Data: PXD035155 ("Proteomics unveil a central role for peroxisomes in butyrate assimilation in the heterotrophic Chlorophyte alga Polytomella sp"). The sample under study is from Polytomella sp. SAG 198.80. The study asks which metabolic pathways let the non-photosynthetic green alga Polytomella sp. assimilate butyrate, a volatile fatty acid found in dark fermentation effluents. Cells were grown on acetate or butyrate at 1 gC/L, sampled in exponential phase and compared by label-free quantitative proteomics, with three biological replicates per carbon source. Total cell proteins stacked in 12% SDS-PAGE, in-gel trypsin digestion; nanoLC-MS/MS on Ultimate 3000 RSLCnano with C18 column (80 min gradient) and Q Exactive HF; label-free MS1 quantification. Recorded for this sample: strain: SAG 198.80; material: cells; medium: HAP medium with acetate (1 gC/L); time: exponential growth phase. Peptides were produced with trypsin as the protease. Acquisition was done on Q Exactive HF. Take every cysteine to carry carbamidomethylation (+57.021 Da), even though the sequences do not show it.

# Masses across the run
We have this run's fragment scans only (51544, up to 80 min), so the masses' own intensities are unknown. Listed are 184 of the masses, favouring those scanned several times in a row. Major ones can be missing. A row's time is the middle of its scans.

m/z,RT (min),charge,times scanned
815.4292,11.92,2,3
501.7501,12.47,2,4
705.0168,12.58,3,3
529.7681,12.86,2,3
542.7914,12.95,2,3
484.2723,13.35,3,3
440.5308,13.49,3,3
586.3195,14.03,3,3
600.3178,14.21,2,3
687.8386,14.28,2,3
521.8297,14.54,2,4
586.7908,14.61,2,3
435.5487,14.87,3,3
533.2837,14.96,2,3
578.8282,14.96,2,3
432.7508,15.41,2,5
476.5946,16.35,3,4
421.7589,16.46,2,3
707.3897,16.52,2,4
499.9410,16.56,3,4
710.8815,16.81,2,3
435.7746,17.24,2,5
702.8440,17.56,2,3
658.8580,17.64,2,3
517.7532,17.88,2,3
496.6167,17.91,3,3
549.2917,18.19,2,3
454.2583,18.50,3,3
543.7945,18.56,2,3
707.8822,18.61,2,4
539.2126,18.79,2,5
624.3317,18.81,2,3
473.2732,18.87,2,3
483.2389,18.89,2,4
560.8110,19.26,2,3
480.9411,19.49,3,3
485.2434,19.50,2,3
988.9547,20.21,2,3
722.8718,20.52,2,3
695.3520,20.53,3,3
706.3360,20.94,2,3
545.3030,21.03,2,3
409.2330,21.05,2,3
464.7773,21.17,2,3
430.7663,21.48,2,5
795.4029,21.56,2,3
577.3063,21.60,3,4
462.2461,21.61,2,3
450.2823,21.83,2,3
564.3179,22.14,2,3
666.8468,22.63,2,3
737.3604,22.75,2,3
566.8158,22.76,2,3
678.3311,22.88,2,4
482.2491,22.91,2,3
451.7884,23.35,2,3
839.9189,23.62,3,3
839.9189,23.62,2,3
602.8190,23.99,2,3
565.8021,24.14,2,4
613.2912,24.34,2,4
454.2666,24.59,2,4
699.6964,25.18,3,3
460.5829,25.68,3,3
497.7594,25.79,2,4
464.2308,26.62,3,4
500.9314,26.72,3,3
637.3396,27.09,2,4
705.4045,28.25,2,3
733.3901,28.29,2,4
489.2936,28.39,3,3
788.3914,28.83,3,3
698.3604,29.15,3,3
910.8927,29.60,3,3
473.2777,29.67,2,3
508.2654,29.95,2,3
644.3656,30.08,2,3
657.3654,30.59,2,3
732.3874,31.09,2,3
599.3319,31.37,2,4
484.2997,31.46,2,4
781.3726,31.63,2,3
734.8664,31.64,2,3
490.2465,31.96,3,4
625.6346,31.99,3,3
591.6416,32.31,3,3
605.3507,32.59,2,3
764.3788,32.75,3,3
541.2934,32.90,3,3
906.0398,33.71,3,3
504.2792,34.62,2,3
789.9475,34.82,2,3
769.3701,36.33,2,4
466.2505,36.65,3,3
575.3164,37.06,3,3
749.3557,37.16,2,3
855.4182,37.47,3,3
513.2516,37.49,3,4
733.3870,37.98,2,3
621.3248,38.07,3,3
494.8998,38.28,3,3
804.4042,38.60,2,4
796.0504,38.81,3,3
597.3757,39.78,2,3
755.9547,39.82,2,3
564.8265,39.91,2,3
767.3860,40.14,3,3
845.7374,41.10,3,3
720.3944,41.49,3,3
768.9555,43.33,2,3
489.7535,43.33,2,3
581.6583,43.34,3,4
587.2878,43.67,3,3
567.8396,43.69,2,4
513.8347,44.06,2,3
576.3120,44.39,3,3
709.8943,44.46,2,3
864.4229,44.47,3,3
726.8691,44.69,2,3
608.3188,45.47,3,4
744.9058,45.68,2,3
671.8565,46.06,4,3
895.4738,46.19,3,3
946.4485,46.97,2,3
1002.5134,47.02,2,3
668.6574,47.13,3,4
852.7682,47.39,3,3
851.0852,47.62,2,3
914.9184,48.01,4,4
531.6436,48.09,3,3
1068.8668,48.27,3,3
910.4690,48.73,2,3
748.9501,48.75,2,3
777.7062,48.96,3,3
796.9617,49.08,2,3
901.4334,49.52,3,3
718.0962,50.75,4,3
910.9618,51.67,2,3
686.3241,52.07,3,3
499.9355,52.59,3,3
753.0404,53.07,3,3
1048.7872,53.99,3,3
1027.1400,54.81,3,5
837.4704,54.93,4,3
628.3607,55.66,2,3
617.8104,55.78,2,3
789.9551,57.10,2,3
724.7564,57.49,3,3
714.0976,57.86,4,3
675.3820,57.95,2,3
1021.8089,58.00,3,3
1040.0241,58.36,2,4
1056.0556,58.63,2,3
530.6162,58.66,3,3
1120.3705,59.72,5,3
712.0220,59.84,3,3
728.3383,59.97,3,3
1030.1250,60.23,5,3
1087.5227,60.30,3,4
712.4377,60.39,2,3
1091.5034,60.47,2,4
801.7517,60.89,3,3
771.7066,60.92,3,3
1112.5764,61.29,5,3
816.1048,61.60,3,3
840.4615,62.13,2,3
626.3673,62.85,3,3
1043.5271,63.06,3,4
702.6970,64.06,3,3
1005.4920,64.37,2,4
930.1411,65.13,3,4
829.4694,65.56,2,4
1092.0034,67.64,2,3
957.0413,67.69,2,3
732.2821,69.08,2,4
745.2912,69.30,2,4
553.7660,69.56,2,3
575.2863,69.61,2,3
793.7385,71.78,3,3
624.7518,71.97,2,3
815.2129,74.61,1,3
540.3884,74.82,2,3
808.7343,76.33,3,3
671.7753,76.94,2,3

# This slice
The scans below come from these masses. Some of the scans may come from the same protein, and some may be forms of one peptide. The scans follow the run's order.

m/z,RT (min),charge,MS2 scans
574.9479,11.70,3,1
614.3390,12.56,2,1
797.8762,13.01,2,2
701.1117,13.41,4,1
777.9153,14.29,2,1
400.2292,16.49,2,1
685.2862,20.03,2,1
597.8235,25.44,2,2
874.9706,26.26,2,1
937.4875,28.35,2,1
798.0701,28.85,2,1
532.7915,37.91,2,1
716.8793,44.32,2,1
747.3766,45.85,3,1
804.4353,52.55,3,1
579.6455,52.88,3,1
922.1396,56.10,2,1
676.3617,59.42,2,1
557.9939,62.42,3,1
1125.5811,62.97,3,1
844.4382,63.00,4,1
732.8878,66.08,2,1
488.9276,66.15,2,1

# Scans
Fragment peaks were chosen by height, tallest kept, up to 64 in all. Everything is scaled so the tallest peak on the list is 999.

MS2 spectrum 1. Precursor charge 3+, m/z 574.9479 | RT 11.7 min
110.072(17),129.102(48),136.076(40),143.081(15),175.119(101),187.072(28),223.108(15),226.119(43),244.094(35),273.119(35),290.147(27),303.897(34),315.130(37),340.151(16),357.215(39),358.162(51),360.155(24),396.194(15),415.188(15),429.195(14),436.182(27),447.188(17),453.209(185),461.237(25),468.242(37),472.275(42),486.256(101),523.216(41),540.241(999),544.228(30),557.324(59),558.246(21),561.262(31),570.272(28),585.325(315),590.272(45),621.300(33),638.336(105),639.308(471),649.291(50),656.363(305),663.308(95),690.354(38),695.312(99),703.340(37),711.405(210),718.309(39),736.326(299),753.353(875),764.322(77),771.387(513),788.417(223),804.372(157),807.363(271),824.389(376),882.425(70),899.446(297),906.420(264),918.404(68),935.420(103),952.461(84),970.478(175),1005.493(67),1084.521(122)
Candidate: KVEEVADQANVSYDR (99%)
Assignments: 175.119 is y1 +R | 290.147 is y2 +D | 453.209 is y3 +Y | 540.241 is y4 +S | 639.308 is y5 +V | 753.353 is y6 +N | 824.389 is y7 +A | 952.461 is y8 +Q | 357.215 is b3 +KVE | 486.256 is b4 +E | 585.325 is b5 +V | 656.363 is b6 +A | 771.387 is b7 +D | 899.446 is b8 +Q | 970.478 is b9 +A | 1084.521 is b10 +N | 273.119 is y2-17 | 436.182 is y3-17 | 523.216 is y4-17 | 621.300 is y5-18 | 736.326 is y6-17 | 807.363 is y7-17 | 935.420 is y8-17 | 468.242 is b4-18 | 882.425 is b8-17 | 187.072 is AD internal | 244.094 is DQ internal | 315.130 is ADQ internal | 340.151 is VEE-18 internal | 358.162 is VEE internal | 429.195 is EEVA internal | 136.076 is imm(Y)

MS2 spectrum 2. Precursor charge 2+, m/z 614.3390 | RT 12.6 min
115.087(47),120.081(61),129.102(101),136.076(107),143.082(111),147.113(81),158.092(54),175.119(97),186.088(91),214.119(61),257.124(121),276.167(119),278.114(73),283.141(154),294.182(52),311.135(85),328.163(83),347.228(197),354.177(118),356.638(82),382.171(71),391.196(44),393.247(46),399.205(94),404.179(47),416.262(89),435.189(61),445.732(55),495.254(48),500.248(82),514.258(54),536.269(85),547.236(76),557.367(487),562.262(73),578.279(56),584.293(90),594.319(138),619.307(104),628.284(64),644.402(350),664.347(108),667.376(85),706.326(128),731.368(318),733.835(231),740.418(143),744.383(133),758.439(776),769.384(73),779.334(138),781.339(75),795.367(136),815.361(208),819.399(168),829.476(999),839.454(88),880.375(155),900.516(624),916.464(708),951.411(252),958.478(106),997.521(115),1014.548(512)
Candidate: AAANAANSPITVK (99%)
Assignments: 147.113 is y1 +K | 347.228 is y3 +TV | 557.367 is y5 +PI | 644.402 is y6 +S | 758.439 is y7 +N | 829.476 is y8 +A | 900.516 is y9 +A | 1014.548 is y10 +N | 143.082 is b2 +AA | 214.119 is b3 +A | 328.163 is b4 +N | 399.205 is b5 +A | 129.102 is y1-18 | 997.521 is y10-17 | 311.135 is b4-17 | 382.171 is b5-17 | 115.087 is a2 | 158.092 is AN-28 internal | 186.088 is AN internal | 257.124 is AAN internal

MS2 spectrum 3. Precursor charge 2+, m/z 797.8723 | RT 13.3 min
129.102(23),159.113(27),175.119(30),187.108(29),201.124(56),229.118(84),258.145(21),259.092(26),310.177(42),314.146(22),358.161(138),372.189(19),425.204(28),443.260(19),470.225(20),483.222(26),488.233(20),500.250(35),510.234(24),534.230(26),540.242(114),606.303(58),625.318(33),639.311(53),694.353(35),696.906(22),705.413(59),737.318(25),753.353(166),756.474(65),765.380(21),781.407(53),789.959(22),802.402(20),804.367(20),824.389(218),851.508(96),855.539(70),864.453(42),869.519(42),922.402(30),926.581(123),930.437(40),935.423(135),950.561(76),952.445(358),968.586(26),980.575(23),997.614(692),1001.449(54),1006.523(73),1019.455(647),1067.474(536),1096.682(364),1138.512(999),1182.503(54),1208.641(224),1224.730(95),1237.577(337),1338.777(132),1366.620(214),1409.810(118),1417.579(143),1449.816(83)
Relative to scan 1, this peptide measures about 128.09 Da lighter. Recurring here: that scan's y1, y4, y5, y6, y7 and y8. Moved by the same mass: scan 1's b3 to 229.118 (b2 here), b4 to 358.161 (b3 here).
Candidate: VEEVADQANVSYDR (99%)
Assignments: 175.119 is y1 +R | 540.242 is y4 +SYD | 639.311 is y5 +V | 753.353 is y6 +N | 824.389 is y7 +A | 952.445 is y8 +Q | 1067.474 is y9 +D | 1138.512 is y10 +A | 1237.577 is y11 +V | 1366.620 is y12 +E | 229.118 is b2 +VE | 358.161 is b3 +E | 935.423 is y8-17 | 201.124 is a2 | 259.092 is EE internal | 314.146 is QAN internal
Another precursor seems to contribute: SVANQVAAVRPDLKK [z=2] - 187.108 is b2 | 258.145 is b3 | 372.189 is b4 | 500.250 is b5 | 756.474 is y6 | 855.539 is y7 | 926.581 is y8 | 997.614 is y9 | 1096.682 is y10 | 1208.641 is b12 | 1338.777 is y12 | 1449.816 is b14

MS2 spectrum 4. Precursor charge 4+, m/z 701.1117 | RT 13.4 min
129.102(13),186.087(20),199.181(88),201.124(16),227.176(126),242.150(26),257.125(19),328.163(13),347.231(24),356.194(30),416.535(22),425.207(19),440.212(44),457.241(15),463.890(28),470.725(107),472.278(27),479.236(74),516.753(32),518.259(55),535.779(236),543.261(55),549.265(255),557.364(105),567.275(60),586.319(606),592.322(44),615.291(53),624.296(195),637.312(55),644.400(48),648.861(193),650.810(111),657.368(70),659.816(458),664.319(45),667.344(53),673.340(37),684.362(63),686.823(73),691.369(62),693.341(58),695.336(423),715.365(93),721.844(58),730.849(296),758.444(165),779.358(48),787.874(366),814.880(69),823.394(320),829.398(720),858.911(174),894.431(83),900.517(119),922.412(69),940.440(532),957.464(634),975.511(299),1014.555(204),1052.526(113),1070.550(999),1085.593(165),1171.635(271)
Compared with scan 2, this peptide measures about 1573.75 Da heavier. The peaks in common include that scan's y3, y5, y6, y7, y9 and y10.
Candidate: GPAGRPHSASNTNAAANAAANAANSPITVK (99%)
Assignments: 347.231 is y3 +TVK | 557.364 is y5 +PI | 644.400 is y6 +S | 758.444 is y7 +N | 900.517 is y9 +AA | 1014.555 is y10 +N | 1085.593 is y11 +A | 516.753 is b11^2 | 567.275 is b12^2 +T | 624.296 is b13^2 +N | 416.535 is b13^3 | 659.816 is b14^2 +A | 440.212 is b14^3 | 695.336 is b15^2 +A | 463.890 is b15^3 | 730.849 is b16^2 +A | 787.874 is b17^2 +N | 823.394 is b18^2 +A | 549.265 is b18^3 | 858.911 is b19^2 +A | 894.431 is b20^2 +A | 129.102 is y1-18 | 615.291 is b13-18^2 | 650.810 is b14-18^2 | 686.823 is b15-17^2 | 721.844 is b16-18^2 | 779.358 is b17-17^2 | 814.880 is b18-17^2 | 186.087 is NA internal | 201.124 is TV internal | 257.125 is NAA internal | 328.163 is NAAA internal

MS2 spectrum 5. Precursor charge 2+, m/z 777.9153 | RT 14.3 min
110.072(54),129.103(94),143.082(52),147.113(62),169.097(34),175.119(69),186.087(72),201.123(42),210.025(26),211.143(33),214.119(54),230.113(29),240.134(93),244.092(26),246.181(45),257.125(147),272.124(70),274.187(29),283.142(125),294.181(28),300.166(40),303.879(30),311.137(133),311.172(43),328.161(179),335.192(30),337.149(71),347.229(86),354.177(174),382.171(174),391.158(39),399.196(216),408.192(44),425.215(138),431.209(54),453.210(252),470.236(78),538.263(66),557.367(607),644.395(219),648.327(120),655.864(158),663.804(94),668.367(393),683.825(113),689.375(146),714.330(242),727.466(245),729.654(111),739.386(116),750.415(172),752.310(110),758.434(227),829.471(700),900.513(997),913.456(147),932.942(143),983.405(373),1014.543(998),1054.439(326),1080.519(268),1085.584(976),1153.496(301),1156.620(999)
Against scan 2, this peptide measures about 327.15 Da heavier. Shared peaks include that scan's y1, y3, y5, y6, y7, y8, y9 and y10.
Candidate: AAANAAANAANSPITVK (99%)
Assignments: 147.113 is y1 +K | 246.181 is y2 +V | 347.229 is y3 +T | 557.367 is y5 +PI | 644.395 is y6 +S | 758.434 is y7 +N | 829.471 is y8 +A | 900.513 is y9 +A | 1014.543 is y10 +N | 1085.584 is y11 +A | 1156.620 is y12 +A | 143.082 is b2 +AA | 214.119 is b3 +A | 328.161 is b4 +N | 399.196 is b5 +A | 470.236 is b6 +A | 129.103 is y1-18 | 311.137 is b4-17 | 382.171 is b5-17 | 453.210 is b6-17 | 300.166 is a4 | 186.087 is AN internal | 201.123 is TV internal | 211.143 is PI internal | 257.125 is AAN internal

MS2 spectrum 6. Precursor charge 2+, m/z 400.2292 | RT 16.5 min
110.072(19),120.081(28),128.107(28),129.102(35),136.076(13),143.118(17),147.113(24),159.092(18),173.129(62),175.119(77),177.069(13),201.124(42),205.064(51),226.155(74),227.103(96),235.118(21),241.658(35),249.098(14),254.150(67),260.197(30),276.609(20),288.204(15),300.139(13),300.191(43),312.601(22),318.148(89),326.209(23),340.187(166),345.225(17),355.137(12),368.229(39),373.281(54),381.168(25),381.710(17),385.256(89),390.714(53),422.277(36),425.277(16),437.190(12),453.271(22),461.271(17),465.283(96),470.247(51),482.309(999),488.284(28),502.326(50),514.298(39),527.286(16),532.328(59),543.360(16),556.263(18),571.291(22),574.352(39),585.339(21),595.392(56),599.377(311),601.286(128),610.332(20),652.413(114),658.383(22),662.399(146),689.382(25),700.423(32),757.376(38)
Candidate: M[Oxidation]GLPPLR (99%)
Assignments: 175.119 is y1 +R | 288.204 is y2 +L | 385.256 is y3 +P | 482.309 is y4 +P | 241.658 is y4^2 | 595.392 is y5 +L | 652.413 is y6 +G | 205.064 is b2 +M[Oxidation]G | 318.148 is b3 +L | 368.229 is y3-17 | 465.283 is y4-17 | 254.150 is b3-64 | 300.139 is b3-18 | 177.069 is a2

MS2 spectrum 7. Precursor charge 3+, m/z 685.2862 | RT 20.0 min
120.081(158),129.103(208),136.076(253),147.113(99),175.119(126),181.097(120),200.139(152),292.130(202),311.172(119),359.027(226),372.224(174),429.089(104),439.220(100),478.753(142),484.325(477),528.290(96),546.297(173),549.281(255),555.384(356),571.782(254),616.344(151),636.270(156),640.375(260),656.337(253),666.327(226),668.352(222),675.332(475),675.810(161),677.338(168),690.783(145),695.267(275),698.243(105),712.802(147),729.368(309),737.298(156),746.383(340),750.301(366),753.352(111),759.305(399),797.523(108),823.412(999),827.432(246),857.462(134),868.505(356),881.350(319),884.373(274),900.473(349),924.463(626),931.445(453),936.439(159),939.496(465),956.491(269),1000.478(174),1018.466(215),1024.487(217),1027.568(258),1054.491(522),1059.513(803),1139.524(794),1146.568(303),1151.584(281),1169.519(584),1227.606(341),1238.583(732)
Candidate: not identified

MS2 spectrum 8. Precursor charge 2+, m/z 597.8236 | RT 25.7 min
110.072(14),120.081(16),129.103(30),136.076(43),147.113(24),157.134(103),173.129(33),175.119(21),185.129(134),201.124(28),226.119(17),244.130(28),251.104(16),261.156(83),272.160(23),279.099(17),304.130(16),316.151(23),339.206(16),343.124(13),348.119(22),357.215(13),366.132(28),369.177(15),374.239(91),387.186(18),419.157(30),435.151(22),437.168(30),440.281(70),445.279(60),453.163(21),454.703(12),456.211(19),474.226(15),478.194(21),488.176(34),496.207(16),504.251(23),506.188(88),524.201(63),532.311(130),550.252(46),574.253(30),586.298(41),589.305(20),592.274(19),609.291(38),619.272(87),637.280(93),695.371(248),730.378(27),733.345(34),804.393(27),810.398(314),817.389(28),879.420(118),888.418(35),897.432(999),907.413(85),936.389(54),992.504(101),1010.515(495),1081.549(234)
Candidate: LALSDYSALNK (99%)
Assignments: 147.113 is y1 +K | 261.156 is y2 +N | 374.239 is y3 +L | 445.279 is y4 +A | 532.311 is y5 +S | 695.371 is y6 +Y | 810.398 is y7 +D | 897.432 is y8 +S | 1010.515 is y9 +L | 1081.549 is y10 +A | 185.129 is b2 +LA | 129.103 is y1-18 | 244.130 is y2-17 | 357.215 is y3-17 | 879.420 is y8-18 | 992.504 is y9-18 | 157.134 is a2 | 589.305 is p-17^2 | 173.129 is LS-28 internal | 201.124 is LS internal | 251.104 is YS internal | 272.160 is ALS internal | 279.099 is DY internal | 316.151 is LSD internal | 348.119 is SDY-18 internal | 366.132 is SDY internal | 387.186 is ALSD internal | 437.168 is DYSA internal | 453.163 is SDYS internal | 136.076 is imm(Y)

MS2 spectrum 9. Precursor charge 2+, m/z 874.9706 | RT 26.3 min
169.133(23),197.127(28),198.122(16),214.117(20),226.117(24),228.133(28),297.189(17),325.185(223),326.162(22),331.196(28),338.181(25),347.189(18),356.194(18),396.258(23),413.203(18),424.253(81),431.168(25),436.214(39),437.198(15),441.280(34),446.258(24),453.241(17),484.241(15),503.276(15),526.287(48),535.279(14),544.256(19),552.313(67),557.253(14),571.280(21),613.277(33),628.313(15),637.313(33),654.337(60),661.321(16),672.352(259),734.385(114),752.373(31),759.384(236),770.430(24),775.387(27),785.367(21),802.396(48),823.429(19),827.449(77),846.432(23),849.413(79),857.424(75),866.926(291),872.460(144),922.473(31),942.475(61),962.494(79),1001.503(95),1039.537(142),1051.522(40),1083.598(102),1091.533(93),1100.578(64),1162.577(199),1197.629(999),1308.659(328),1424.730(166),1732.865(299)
Candidate: PVQVQPVEISPEVAEK (99%)
Assignments: 347.189 is y3 +AEK | 446.258 is y4 +V | 672.352 is y6 +PE | 759.384 is y7 +S | 872.460 is y8 +I | 1001.503 is y9 +E | 1100.578 is y10 +V | 1197.629 is y11 +P | 197.127 is b2 +PV | 325.185 is b3 +Q | 424.253 is b4 +V | 552.313 is b5 +Q | 654.337 is y6-18 | 1308.659 is y12-17 | 535.279 is b5-17 | 169.133 is a2 | 297.189 is a3 | 396.258 is a4 | 198.122 is QP-28 internal | 226.117 is QP internal | 228.133 is VQ internal | 413.203 is SPEV internal | 453.241 is QVQP internal | 526.287 is PVEIS internal

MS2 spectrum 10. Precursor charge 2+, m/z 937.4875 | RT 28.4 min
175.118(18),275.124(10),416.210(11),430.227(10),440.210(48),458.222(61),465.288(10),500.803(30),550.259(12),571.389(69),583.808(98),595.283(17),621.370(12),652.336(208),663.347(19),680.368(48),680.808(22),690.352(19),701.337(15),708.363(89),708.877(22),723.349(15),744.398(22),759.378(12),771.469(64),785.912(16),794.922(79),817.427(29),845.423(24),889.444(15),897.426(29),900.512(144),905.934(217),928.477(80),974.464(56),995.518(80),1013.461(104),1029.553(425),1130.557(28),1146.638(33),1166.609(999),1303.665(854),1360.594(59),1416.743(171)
Candidate: GLDTAIHHEEAEGLLLR (99%)
Assignments: 175.118 is y1 +R | 571.389 is y5 | 771.469 is y7 +AE | 900.512 is y8 +E | 1029.553 is y9 +E | 1166.609 is y10 +H | 583.808 is y10^2 | 1303.665 is y11 +H | 652.336 is y11^2 | 1416.743 is y12 +I | 708.877 is y12^2 | 744.398 is y13^2 +A | 794.922 is y14^2 +T | 458.222 is b5 | 708.363 is b7 +IH | 845.423 is b8 +H | 974.464 is b9 +E | 1360.594 is b13 | 680.808 is b13^2 | 785.912 is y14-18^2 | 440.210 is b5-18 | 690.352 is b7-18 | 430.227 is a5 | 680.368 is a7 | 817.427 is a8 | 928.477 is p-18^2 | 275.124 is HH internal

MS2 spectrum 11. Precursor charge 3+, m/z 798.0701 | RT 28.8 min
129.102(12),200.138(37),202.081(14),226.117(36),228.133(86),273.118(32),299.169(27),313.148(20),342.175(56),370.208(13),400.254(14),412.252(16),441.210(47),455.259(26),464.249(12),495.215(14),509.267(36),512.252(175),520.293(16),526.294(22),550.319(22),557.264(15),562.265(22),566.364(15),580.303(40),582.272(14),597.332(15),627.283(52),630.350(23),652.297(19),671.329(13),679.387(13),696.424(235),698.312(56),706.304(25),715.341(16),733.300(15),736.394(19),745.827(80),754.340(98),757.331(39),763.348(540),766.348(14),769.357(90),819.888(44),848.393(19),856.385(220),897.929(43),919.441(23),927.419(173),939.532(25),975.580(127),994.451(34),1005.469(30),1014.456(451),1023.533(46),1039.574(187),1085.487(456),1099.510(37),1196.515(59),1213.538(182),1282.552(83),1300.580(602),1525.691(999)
Candidate: NLNLAAVGLPQSQASASAADAHER at M+1 (99%)
Assignments: 441.210 is y3 +HER | 512.252 is y4 +A | 627.283 is y5 +D | 698.312 is y6 +A | 769.357 is y7 +A | 856.385 is y8 +S | 927.419 is y9 +A | 1014.456 is y10 +S | 1085.487 is y11 +A | 1213.538 is y12 +Q | 1300.580 is y13 +S | 1525.691 is y15 +PQ | 763.348 is y15^2 | 819.888 is y16^2 +L | 848.393 is y17^2 +G | 897.929 is y18^2 +V | 228.133 is b2 +NL | 342.175 is b3 +N | 455.259 is b4 +L | 526.294 is b5 +A | 597.332 is b6 +A | 1196.515 is y12-17 | 1282.552 is y13-18 | 706.304 is y14-17^2 | 754.340 is y15-18^2 | 509.267 is b5-17 | 580.303 is b6-17 | 736.394 is b8-17 | 200.138 is a2 | 226.117 is PQ internal | 299.169 is NLA internal | 313.148 is PQS internal | 370.208 is NLAA internal | 412.252 is LNLA internal

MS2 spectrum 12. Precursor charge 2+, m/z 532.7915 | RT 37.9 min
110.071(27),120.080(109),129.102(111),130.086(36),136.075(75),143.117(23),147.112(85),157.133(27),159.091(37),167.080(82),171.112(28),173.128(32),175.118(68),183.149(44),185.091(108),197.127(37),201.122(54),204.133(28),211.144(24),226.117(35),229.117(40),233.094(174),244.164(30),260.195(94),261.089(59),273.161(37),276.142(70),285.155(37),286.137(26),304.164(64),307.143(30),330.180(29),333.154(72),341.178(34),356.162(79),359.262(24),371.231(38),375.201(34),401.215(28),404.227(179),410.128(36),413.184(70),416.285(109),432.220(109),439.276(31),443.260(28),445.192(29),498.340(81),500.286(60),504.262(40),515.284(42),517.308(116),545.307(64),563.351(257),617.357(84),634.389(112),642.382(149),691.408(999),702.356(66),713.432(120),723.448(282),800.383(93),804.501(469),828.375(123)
Candidate: EMLGAFGVIK (99%)
Assignments: 147.112 is y1 +K | 260.195 is y2 +I | 359.262 is y3 +V | 416.285 is y4 +G | 563.351 is y5 +F | 634.389 is y6 +A | 691.408 is y7 +G | 261.089 is b2 +EM | 129.102 is y1-18 | 130.086 is y1-17 | 617.357 is y6-17 | 356.162 is b3-18 | 413.184 is b4-18 | 233.094 is a2 | 143.117 is LG-28 internal | 171.112 is LG internal | 304.164 is FGV internal | 333.154 is GAFG internal | 375.201 is AFGV internal | 120.080 is imm(F)

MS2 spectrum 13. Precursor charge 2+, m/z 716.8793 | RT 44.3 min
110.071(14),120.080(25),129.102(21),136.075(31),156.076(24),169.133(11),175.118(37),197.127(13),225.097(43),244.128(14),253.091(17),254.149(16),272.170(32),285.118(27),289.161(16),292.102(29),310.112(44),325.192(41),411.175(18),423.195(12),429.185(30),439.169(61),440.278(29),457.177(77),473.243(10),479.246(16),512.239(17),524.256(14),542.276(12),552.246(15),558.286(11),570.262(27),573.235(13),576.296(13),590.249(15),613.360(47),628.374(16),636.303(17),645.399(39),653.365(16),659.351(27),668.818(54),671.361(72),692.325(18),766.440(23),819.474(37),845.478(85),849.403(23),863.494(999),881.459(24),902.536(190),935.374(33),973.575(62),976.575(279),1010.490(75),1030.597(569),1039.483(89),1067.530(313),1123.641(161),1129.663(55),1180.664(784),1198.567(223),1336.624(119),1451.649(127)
Candidate: unknown

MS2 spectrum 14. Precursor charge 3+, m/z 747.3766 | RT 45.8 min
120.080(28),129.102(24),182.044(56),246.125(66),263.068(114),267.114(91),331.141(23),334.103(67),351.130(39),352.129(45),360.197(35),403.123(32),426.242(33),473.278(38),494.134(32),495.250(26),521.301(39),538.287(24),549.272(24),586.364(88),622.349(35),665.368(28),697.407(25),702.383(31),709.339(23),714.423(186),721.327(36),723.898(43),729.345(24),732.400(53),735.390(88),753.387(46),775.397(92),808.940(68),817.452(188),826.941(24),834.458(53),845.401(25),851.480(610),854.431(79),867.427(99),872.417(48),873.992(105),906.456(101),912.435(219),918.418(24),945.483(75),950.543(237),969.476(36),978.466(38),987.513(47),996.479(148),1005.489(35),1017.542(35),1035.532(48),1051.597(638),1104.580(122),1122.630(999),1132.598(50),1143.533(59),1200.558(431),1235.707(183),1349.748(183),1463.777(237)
Candidate: DM[Oxidation]ACLGLNNLATVHQLLANR (99%)
Assignments: 360.197 is y3 +ANR | 473.278 is y4 +L | 586.364 is y5 +L | 714.423 is y6 +Q | 851.480 is y7 +H | 426.242 is y7^2 | 950.543 is y8 +V | 1051.597 is y9 +T | 1122.630 is y10 +A | 1235.707 is y11 +L | 1349.748 is y12 +N | 1463.777 is y13 +N | 732.400 is y13^2 | 817.452 is y15^2 +GL | 873.992 is y16^2 +L | 263.068 is b2 +DM[Oxidation] | 334.103 is b3 +A | 494.134 is b4 +C | 834.458 is y7-17 | 723.898 is y13-17^2 | 808.940 is y15-17^2 | 945.483 is y17-17^2 | 331.141 is CLG internal

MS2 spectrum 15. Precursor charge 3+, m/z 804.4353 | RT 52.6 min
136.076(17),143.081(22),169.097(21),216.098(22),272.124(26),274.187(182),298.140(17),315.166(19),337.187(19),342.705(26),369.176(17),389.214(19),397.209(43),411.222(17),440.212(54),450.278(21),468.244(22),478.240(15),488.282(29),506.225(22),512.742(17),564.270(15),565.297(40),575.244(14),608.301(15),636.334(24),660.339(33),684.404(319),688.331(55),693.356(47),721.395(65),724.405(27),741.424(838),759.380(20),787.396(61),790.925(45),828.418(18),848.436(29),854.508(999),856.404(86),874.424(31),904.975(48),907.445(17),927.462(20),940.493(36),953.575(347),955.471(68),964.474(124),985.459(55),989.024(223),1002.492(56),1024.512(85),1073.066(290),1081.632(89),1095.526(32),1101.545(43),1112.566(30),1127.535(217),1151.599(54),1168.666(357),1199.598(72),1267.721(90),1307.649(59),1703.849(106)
Candidate: unassigned

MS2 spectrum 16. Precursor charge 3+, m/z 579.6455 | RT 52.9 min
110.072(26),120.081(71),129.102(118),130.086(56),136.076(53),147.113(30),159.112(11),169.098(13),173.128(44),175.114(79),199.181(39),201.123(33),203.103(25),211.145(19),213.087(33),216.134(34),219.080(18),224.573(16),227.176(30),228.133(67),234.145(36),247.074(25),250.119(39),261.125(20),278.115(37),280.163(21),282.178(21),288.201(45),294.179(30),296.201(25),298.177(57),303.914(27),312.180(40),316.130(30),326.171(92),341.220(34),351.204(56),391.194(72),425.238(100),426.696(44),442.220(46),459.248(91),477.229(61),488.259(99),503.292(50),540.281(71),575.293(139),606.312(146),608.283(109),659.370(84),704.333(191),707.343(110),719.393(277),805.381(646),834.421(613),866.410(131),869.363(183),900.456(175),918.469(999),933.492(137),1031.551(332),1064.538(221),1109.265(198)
Candidate: TTLLNYILTESHGFK (99%)
Assignments: 147.113 is y1 +K | 294.179 is y2 +F | 351.204 is y3 +G | 488.259 is y4 +H | 575.293 is y5 +S | 704.333 is y6 +E | 805.381 is y7 +T | 918.469 is y8 +L | 1031.551 is y9 +I | 203.103 is b2 +TT | 129.102 is y1-18 | 130.086 is y1-17 | 900.456 is y8-18 | 298.177 is b3-18 | 199.181 is LL-28 internal | 227.176 is LL internal | 228.133 is LN internal | 250.119 is NY-28 internal | 278.115 is NY internal | 341.220 is LLN internal | 391.194 is LNY internal | 110.072 is imm(H) | 120.081 is imm(F) | 136.076 is imm(Y)

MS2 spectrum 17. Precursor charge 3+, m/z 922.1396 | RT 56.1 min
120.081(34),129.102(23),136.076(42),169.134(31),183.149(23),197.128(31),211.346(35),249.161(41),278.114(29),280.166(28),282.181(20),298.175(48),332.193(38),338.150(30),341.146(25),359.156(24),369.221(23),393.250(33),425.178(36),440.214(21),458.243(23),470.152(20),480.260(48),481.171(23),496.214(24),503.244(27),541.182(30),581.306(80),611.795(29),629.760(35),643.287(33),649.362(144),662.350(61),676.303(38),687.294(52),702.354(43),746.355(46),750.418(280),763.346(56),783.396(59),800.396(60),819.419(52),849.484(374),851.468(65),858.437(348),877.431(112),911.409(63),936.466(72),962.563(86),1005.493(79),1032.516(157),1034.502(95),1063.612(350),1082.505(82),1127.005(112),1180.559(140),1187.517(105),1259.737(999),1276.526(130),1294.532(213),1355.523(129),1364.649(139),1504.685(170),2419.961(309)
Candidate: ESDSSAQGSDKTTPIPVTIVTGFLGAGK at M+1 (90%)
Assignments: 332.193 is y4 | 649.362 is y7 +GFL | 750.418 is y8 +T | 849.484 is y9 +V | 962.563 is y10 +I | 1063.612 is y11 +T | 1259.737 is y13 +PV | 1294.532 is b13 | 1504.685 is b15 +PI | 129.102 is y1-18 | 1276.526 is b13-18 | 687.294 is b14-18^2 | 169.134 is PV-28 internal | 197.128 is PV internal | 280.166 is PVT-18 internal | 298.175 is PVT internal | 120.081 is imm(F)

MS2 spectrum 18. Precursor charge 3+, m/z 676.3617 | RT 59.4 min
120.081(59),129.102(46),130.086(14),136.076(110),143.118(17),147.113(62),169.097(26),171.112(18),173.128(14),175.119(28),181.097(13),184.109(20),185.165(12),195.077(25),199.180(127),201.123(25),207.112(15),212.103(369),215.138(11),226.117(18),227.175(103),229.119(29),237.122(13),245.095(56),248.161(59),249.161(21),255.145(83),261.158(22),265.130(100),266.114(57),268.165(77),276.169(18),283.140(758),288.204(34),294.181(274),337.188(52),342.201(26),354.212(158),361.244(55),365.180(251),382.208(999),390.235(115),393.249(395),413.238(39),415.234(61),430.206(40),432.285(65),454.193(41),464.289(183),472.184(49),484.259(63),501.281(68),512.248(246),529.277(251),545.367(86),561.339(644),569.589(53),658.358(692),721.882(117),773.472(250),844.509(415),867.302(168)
Candidate: LIYLPM[Oxidation]N[Deamidated]GTYADLLALTK (85%) or LIYLPM[Oxidation]NGTYADLLALTK at M+1 (5%)
The 1 Da shift has two readings: isotope or deamidation.
Assignments under the best match: 147.113 is y1 +K | 248.161 is y2 +T | 361.244 is y3 +L | 432.285 is y4 +A | 545.367 is y5 +L | 773.472 is y7 +DL | 844.509 is y8 +A | 227.175 is b2 +LI | 390.235 is b3 +Y | 129.102 is y1-18 | 130.086 is y1-17 | 199.180 is a2 | 136.076 is imm(Y)

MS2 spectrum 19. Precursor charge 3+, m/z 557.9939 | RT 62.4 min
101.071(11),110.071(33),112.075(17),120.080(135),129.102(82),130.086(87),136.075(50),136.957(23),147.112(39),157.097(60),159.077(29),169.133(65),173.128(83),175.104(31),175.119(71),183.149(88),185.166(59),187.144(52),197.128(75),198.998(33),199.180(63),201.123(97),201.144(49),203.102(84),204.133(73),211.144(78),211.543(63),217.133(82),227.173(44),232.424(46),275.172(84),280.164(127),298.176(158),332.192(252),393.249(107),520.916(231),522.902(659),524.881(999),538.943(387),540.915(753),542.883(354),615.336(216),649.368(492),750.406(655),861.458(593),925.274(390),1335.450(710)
Candidate: TTPIPVTIVTGFLGAGK (90%)
Assignments: 147.112 is y1 +K | 204.133 is y2 +G | 275.172 is y3 +A | 332.192 is y4 +G | 649.368 is y7 +GFL | 750.406 is y8 +T | 203.102 is b2 +TT | 129.102 is y1-18 | 130.086 is y1-17 | 175.104 is a2 | 280.164 is PVT-18 internal | 298.176 is PVT internal | 120.080 is imm(F)

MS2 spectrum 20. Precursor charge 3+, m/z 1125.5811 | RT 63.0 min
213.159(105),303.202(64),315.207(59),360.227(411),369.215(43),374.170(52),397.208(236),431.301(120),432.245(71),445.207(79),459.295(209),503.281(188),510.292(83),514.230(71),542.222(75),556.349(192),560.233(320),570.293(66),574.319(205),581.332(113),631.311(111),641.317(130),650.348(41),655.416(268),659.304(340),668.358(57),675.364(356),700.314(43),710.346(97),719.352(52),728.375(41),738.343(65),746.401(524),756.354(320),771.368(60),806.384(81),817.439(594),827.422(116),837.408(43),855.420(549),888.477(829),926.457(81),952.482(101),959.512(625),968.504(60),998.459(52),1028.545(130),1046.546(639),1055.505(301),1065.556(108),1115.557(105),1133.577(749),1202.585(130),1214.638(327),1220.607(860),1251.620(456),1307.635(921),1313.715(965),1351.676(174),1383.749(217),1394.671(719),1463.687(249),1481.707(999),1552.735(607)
Candidate: LVFVPVPFEADVPLGELASSSSSSAAAATAAEGVK (99%)
Assignments: 303.202 is y3 +GVK | 432.245 is y4 +E | 503.281 is y5 +A | 574.319 is y6 +A | 675.364 is y7 +T | 746.401 is y8 +A | 817.439 is y9 +A | 888.477 is y10 +A | 959.512 is y11 +A | 1046.546 is y12 +S | 1133.577 is y13 +S | 1220.607 is y14 +S | 1307.635 is y15 +S | 1394.671 is y16 +S | 1481.707 is y17 +S | 1552.735 is y18 +A | 213.159 is b2 +LV | 360.227 is b3 +F | 459.295 is b4 +V | 556.349 is b5 +P | 655.416 is b6 +V | 1214.638 is b11 | 1313.715 is b12 +V | 1115.557 is y13-18 | 1463.687 is y17-18 | 431.301 is a4 | 374.170 is PFE internal | 397.208 is PLGE internal | 445.207 is PFEA internal | 510.292 is PLGEL internal | 560.233 is PFEAD internal | 570.293 is PVPFE internal | 581.332 is PLGELA internal | 659.304 is PFEADV internal

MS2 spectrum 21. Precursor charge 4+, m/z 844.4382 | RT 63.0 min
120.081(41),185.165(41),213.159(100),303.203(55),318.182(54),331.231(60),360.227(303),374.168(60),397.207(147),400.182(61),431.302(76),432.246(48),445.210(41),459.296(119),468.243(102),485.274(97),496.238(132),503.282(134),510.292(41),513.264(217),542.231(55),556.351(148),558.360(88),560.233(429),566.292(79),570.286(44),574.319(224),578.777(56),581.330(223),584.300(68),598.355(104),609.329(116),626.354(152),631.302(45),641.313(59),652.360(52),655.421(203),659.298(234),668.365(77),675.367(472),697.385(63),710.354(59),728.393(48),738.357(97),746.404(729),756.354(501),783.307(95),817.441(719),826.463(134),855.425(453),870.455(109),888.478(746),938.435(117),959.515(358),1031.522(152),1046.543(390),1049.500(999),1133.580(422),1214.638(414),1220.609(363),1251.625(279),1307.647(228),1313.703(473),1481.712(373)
Same neutral mass as scan 20, in a different charge state and at about the same time. Shared peaks include that scan's y9, y10, y11, y12, y13, y14, y15 and y17.
Candidate: LVFVPVPFEADVPLGELASSSSSSAAAATAAEGVK (99%)
Assignments: 303.203 is y3 +GVK | 432.246 is y4 +E | 503.282 is y5 +A | 574.319 is y6 +A | 675.367 is y7 +T | 746.404 is y8 +A | 817.441 is y9 +A | 888.478 is y10 +A | 959.515 is y11 +A | 1046.543 is y12 +S | 1133.580 is y13 +S | 1220.609 is y14 +S | 1307.647 is y15 +S | 1481.712 is y17 +SS | 1031.522 is y23^2 | 213.159 is b2 +LV | 360.227 is b3 +F | 459.296 is b4 +V | 556.351 is b5 +P | 655.421 is b6 +V | 1214.638 is b11 | 1313.703 is b12 +V | 485.274 is y5-18 | 728.393 is y8-18 | 185.165 is a2 | 431.302 is a4 | 397.207 is PLGE internal | 445.210 is PFEA internal | 510.292 is PLGEL internal | 560.233 is PFEAD internal | 581.330 is PLGELA internal | 120.081 is imm(F)

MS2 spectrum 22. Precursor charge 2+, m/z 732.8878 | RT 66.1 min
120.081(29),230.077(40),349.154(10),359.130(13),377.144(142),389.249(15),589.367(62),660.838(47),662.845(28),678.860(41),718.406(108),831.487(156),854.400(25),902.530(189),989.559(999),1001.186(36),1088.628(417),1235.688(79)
Candidate: NDFVSALESLLTR (99%)
Assignments: 389.249 is y3 +LTR | 589.367 is y5 +SL | 718.406 is y6 +E | 831.487 is y7 +L | 902.530 is y8 +A | 989.559 is y9 +S | 1088.628 is y10 +V | 1235.688 is y11 +F | 230.077 is b2 +ND | 377.144 is b3 +F | 359.130 is b3-18 | 349.154 is a3 | 120.081 is imm(F)

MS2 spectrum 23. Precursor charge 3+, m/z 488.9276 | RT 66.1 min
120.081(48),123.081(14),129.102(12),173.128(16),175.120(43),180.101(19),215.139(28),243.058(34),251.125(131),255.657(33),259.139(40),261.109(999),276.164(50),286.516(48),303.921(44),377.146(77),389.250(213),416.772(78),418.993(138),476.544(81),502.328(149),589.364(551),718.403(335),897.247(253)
Same neutral mass as scan 22, in a different charge state and at about the same time. Shared peaks include scan 22's b3, y3, y5 and y6.
Candidate: NDFVSALESLLTR (99%)
Assignments: 175.120 is y1 +R | 276.164 is y2 +T | 389.250 is y3 +L | 502.328 is y4 +L | 589.364 is y5 +S | 718.403 is y6 +E | 377.146 is b3 +NDF | 259.139 is y2-17 | 215.139 is LT internal | 120.081 is imm(F)

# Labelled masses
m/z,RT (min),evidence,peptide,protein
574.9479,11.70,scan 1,KVEEVADQANVSYDR,PB1 domain-containing protein (A0A7S0V5M7)
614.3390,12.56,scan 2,AAANAANSPITVK,PB1 domain-containing protein (A0A7S0V5M7)
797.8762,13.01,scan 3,VEEVADQANVSYDR,PB1 domain-containing protein (A0A7S0V5M7)
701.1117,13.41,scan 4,GPAGRPHSASNTNAAANAAANAANSPITVK,PB1 domain-containing protein (A0A7S0V5M7)
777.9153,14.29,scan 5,AAANAAANAANSPITVK,PB1 domain-containing protein (A0A7S0V5M7)
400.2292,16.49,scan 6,M[Oxidation]GLPPLR,PB1 domain-containing protein (A0A7S0V5M7)
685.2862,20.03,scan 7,not assigned,-
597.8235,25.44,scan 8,LALSDYSALNK,PB1 domain-containing protein (A0A7S0V5M7)
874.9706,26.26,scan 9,PVQVQPVEISPEVAEK,PB1 domain-containing protein (A0A7S0V5M7)
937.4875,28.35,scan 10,GLDTAIHHEEAEGLLLR,PB1 domain-containing protein (A0A7S0V5M7)
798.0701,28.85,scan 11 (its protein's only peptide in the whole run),NLNLAAVGLPQSQASASAADAHER at M+1,Splicing factor U2af large subunit (A0A7S0USS5) (rests on one peptide)
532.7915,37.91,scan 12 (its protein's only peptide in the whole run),EMLGAFGVIK,Splicing factor U2af large subunit (A0A7S0USS5) (rests on one peptide)
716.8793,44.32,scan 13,not assigned,-
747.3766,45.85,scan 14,DM[Oxidation]ACLGLNNLATVHQLLANR,PB1 domain-containing protein (A0A7S0V5M7)
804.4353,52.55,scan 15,not assigned,-
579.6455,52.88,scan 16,TTLLNYILTESHGFK,CobW C-terminal domain-containing protein (A0A7S0YEL4)
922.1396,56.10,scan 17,ESDSSAQGSDKTTPIPVTIVTGFLGAGK at M+1,CobW C-terminal domain-containing protein (A0A7S0YEL4)
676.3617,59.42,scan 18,LIYLPM[Oxidation]N[Deamidated]GTYADLLALTK,PB1 domain-containing protein (A0A7S0V5M7)
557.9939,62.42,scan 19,TTPIPVTIVTGFLGAGK,CobW C-terminal domain-containing protein (A0A7S0YEL4)
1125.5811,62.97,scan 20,LVFVPVPFEADVPLGELASSSSSSAAAATAAEGVK,PB1 domain-containing protein (A0A7S0V5M7)
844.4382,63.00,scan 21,LVFVPVPFEADVPLGELASSSSSSAAAATAAEGVK,PB1 domain-containing protein (A0A7S0V5M7)
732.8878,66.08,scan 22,NDFVSALESLLTR,CobW C-terminal domain-containing protein (A0A7S0YEL4)
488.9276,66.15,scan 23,NDFVSALESLLTR,CobW C-terminal domain-containing protein (A0A7S0YEL4)

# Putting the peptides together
- Scans 1, 2, 3, 4, 5, 6, 8, 9, 10, 14, 18, 20 and 21: 12 peptides of PB1 domain-containing protein (PPAR00522_LOCUS13407, A0A7S0V5M7, Polytomella parva). These scans cover residues 14-29, 120-130, 163-192, 201-218, 273-314, 350-366, 373-392 and 403-417 of its 686 residues.
- Scans 11 and 12: 2 peptides of Splicing factor U2af large subunit (PPAR00522_LOCUS7038, A0A7S0USS5, Polytomella parva). These scans cover residues 262-285 and 302-311 of its 488 residues.
- Scans 16, 17, 19, 22 and 23: 4 peptides of CobW C-terminal domain-containing protein (PPAR00522_LOCUS8493, A0A7S0YEL4, Polytomella parva). These scans cover residues 4-46 and 92-104 of its 445 residues.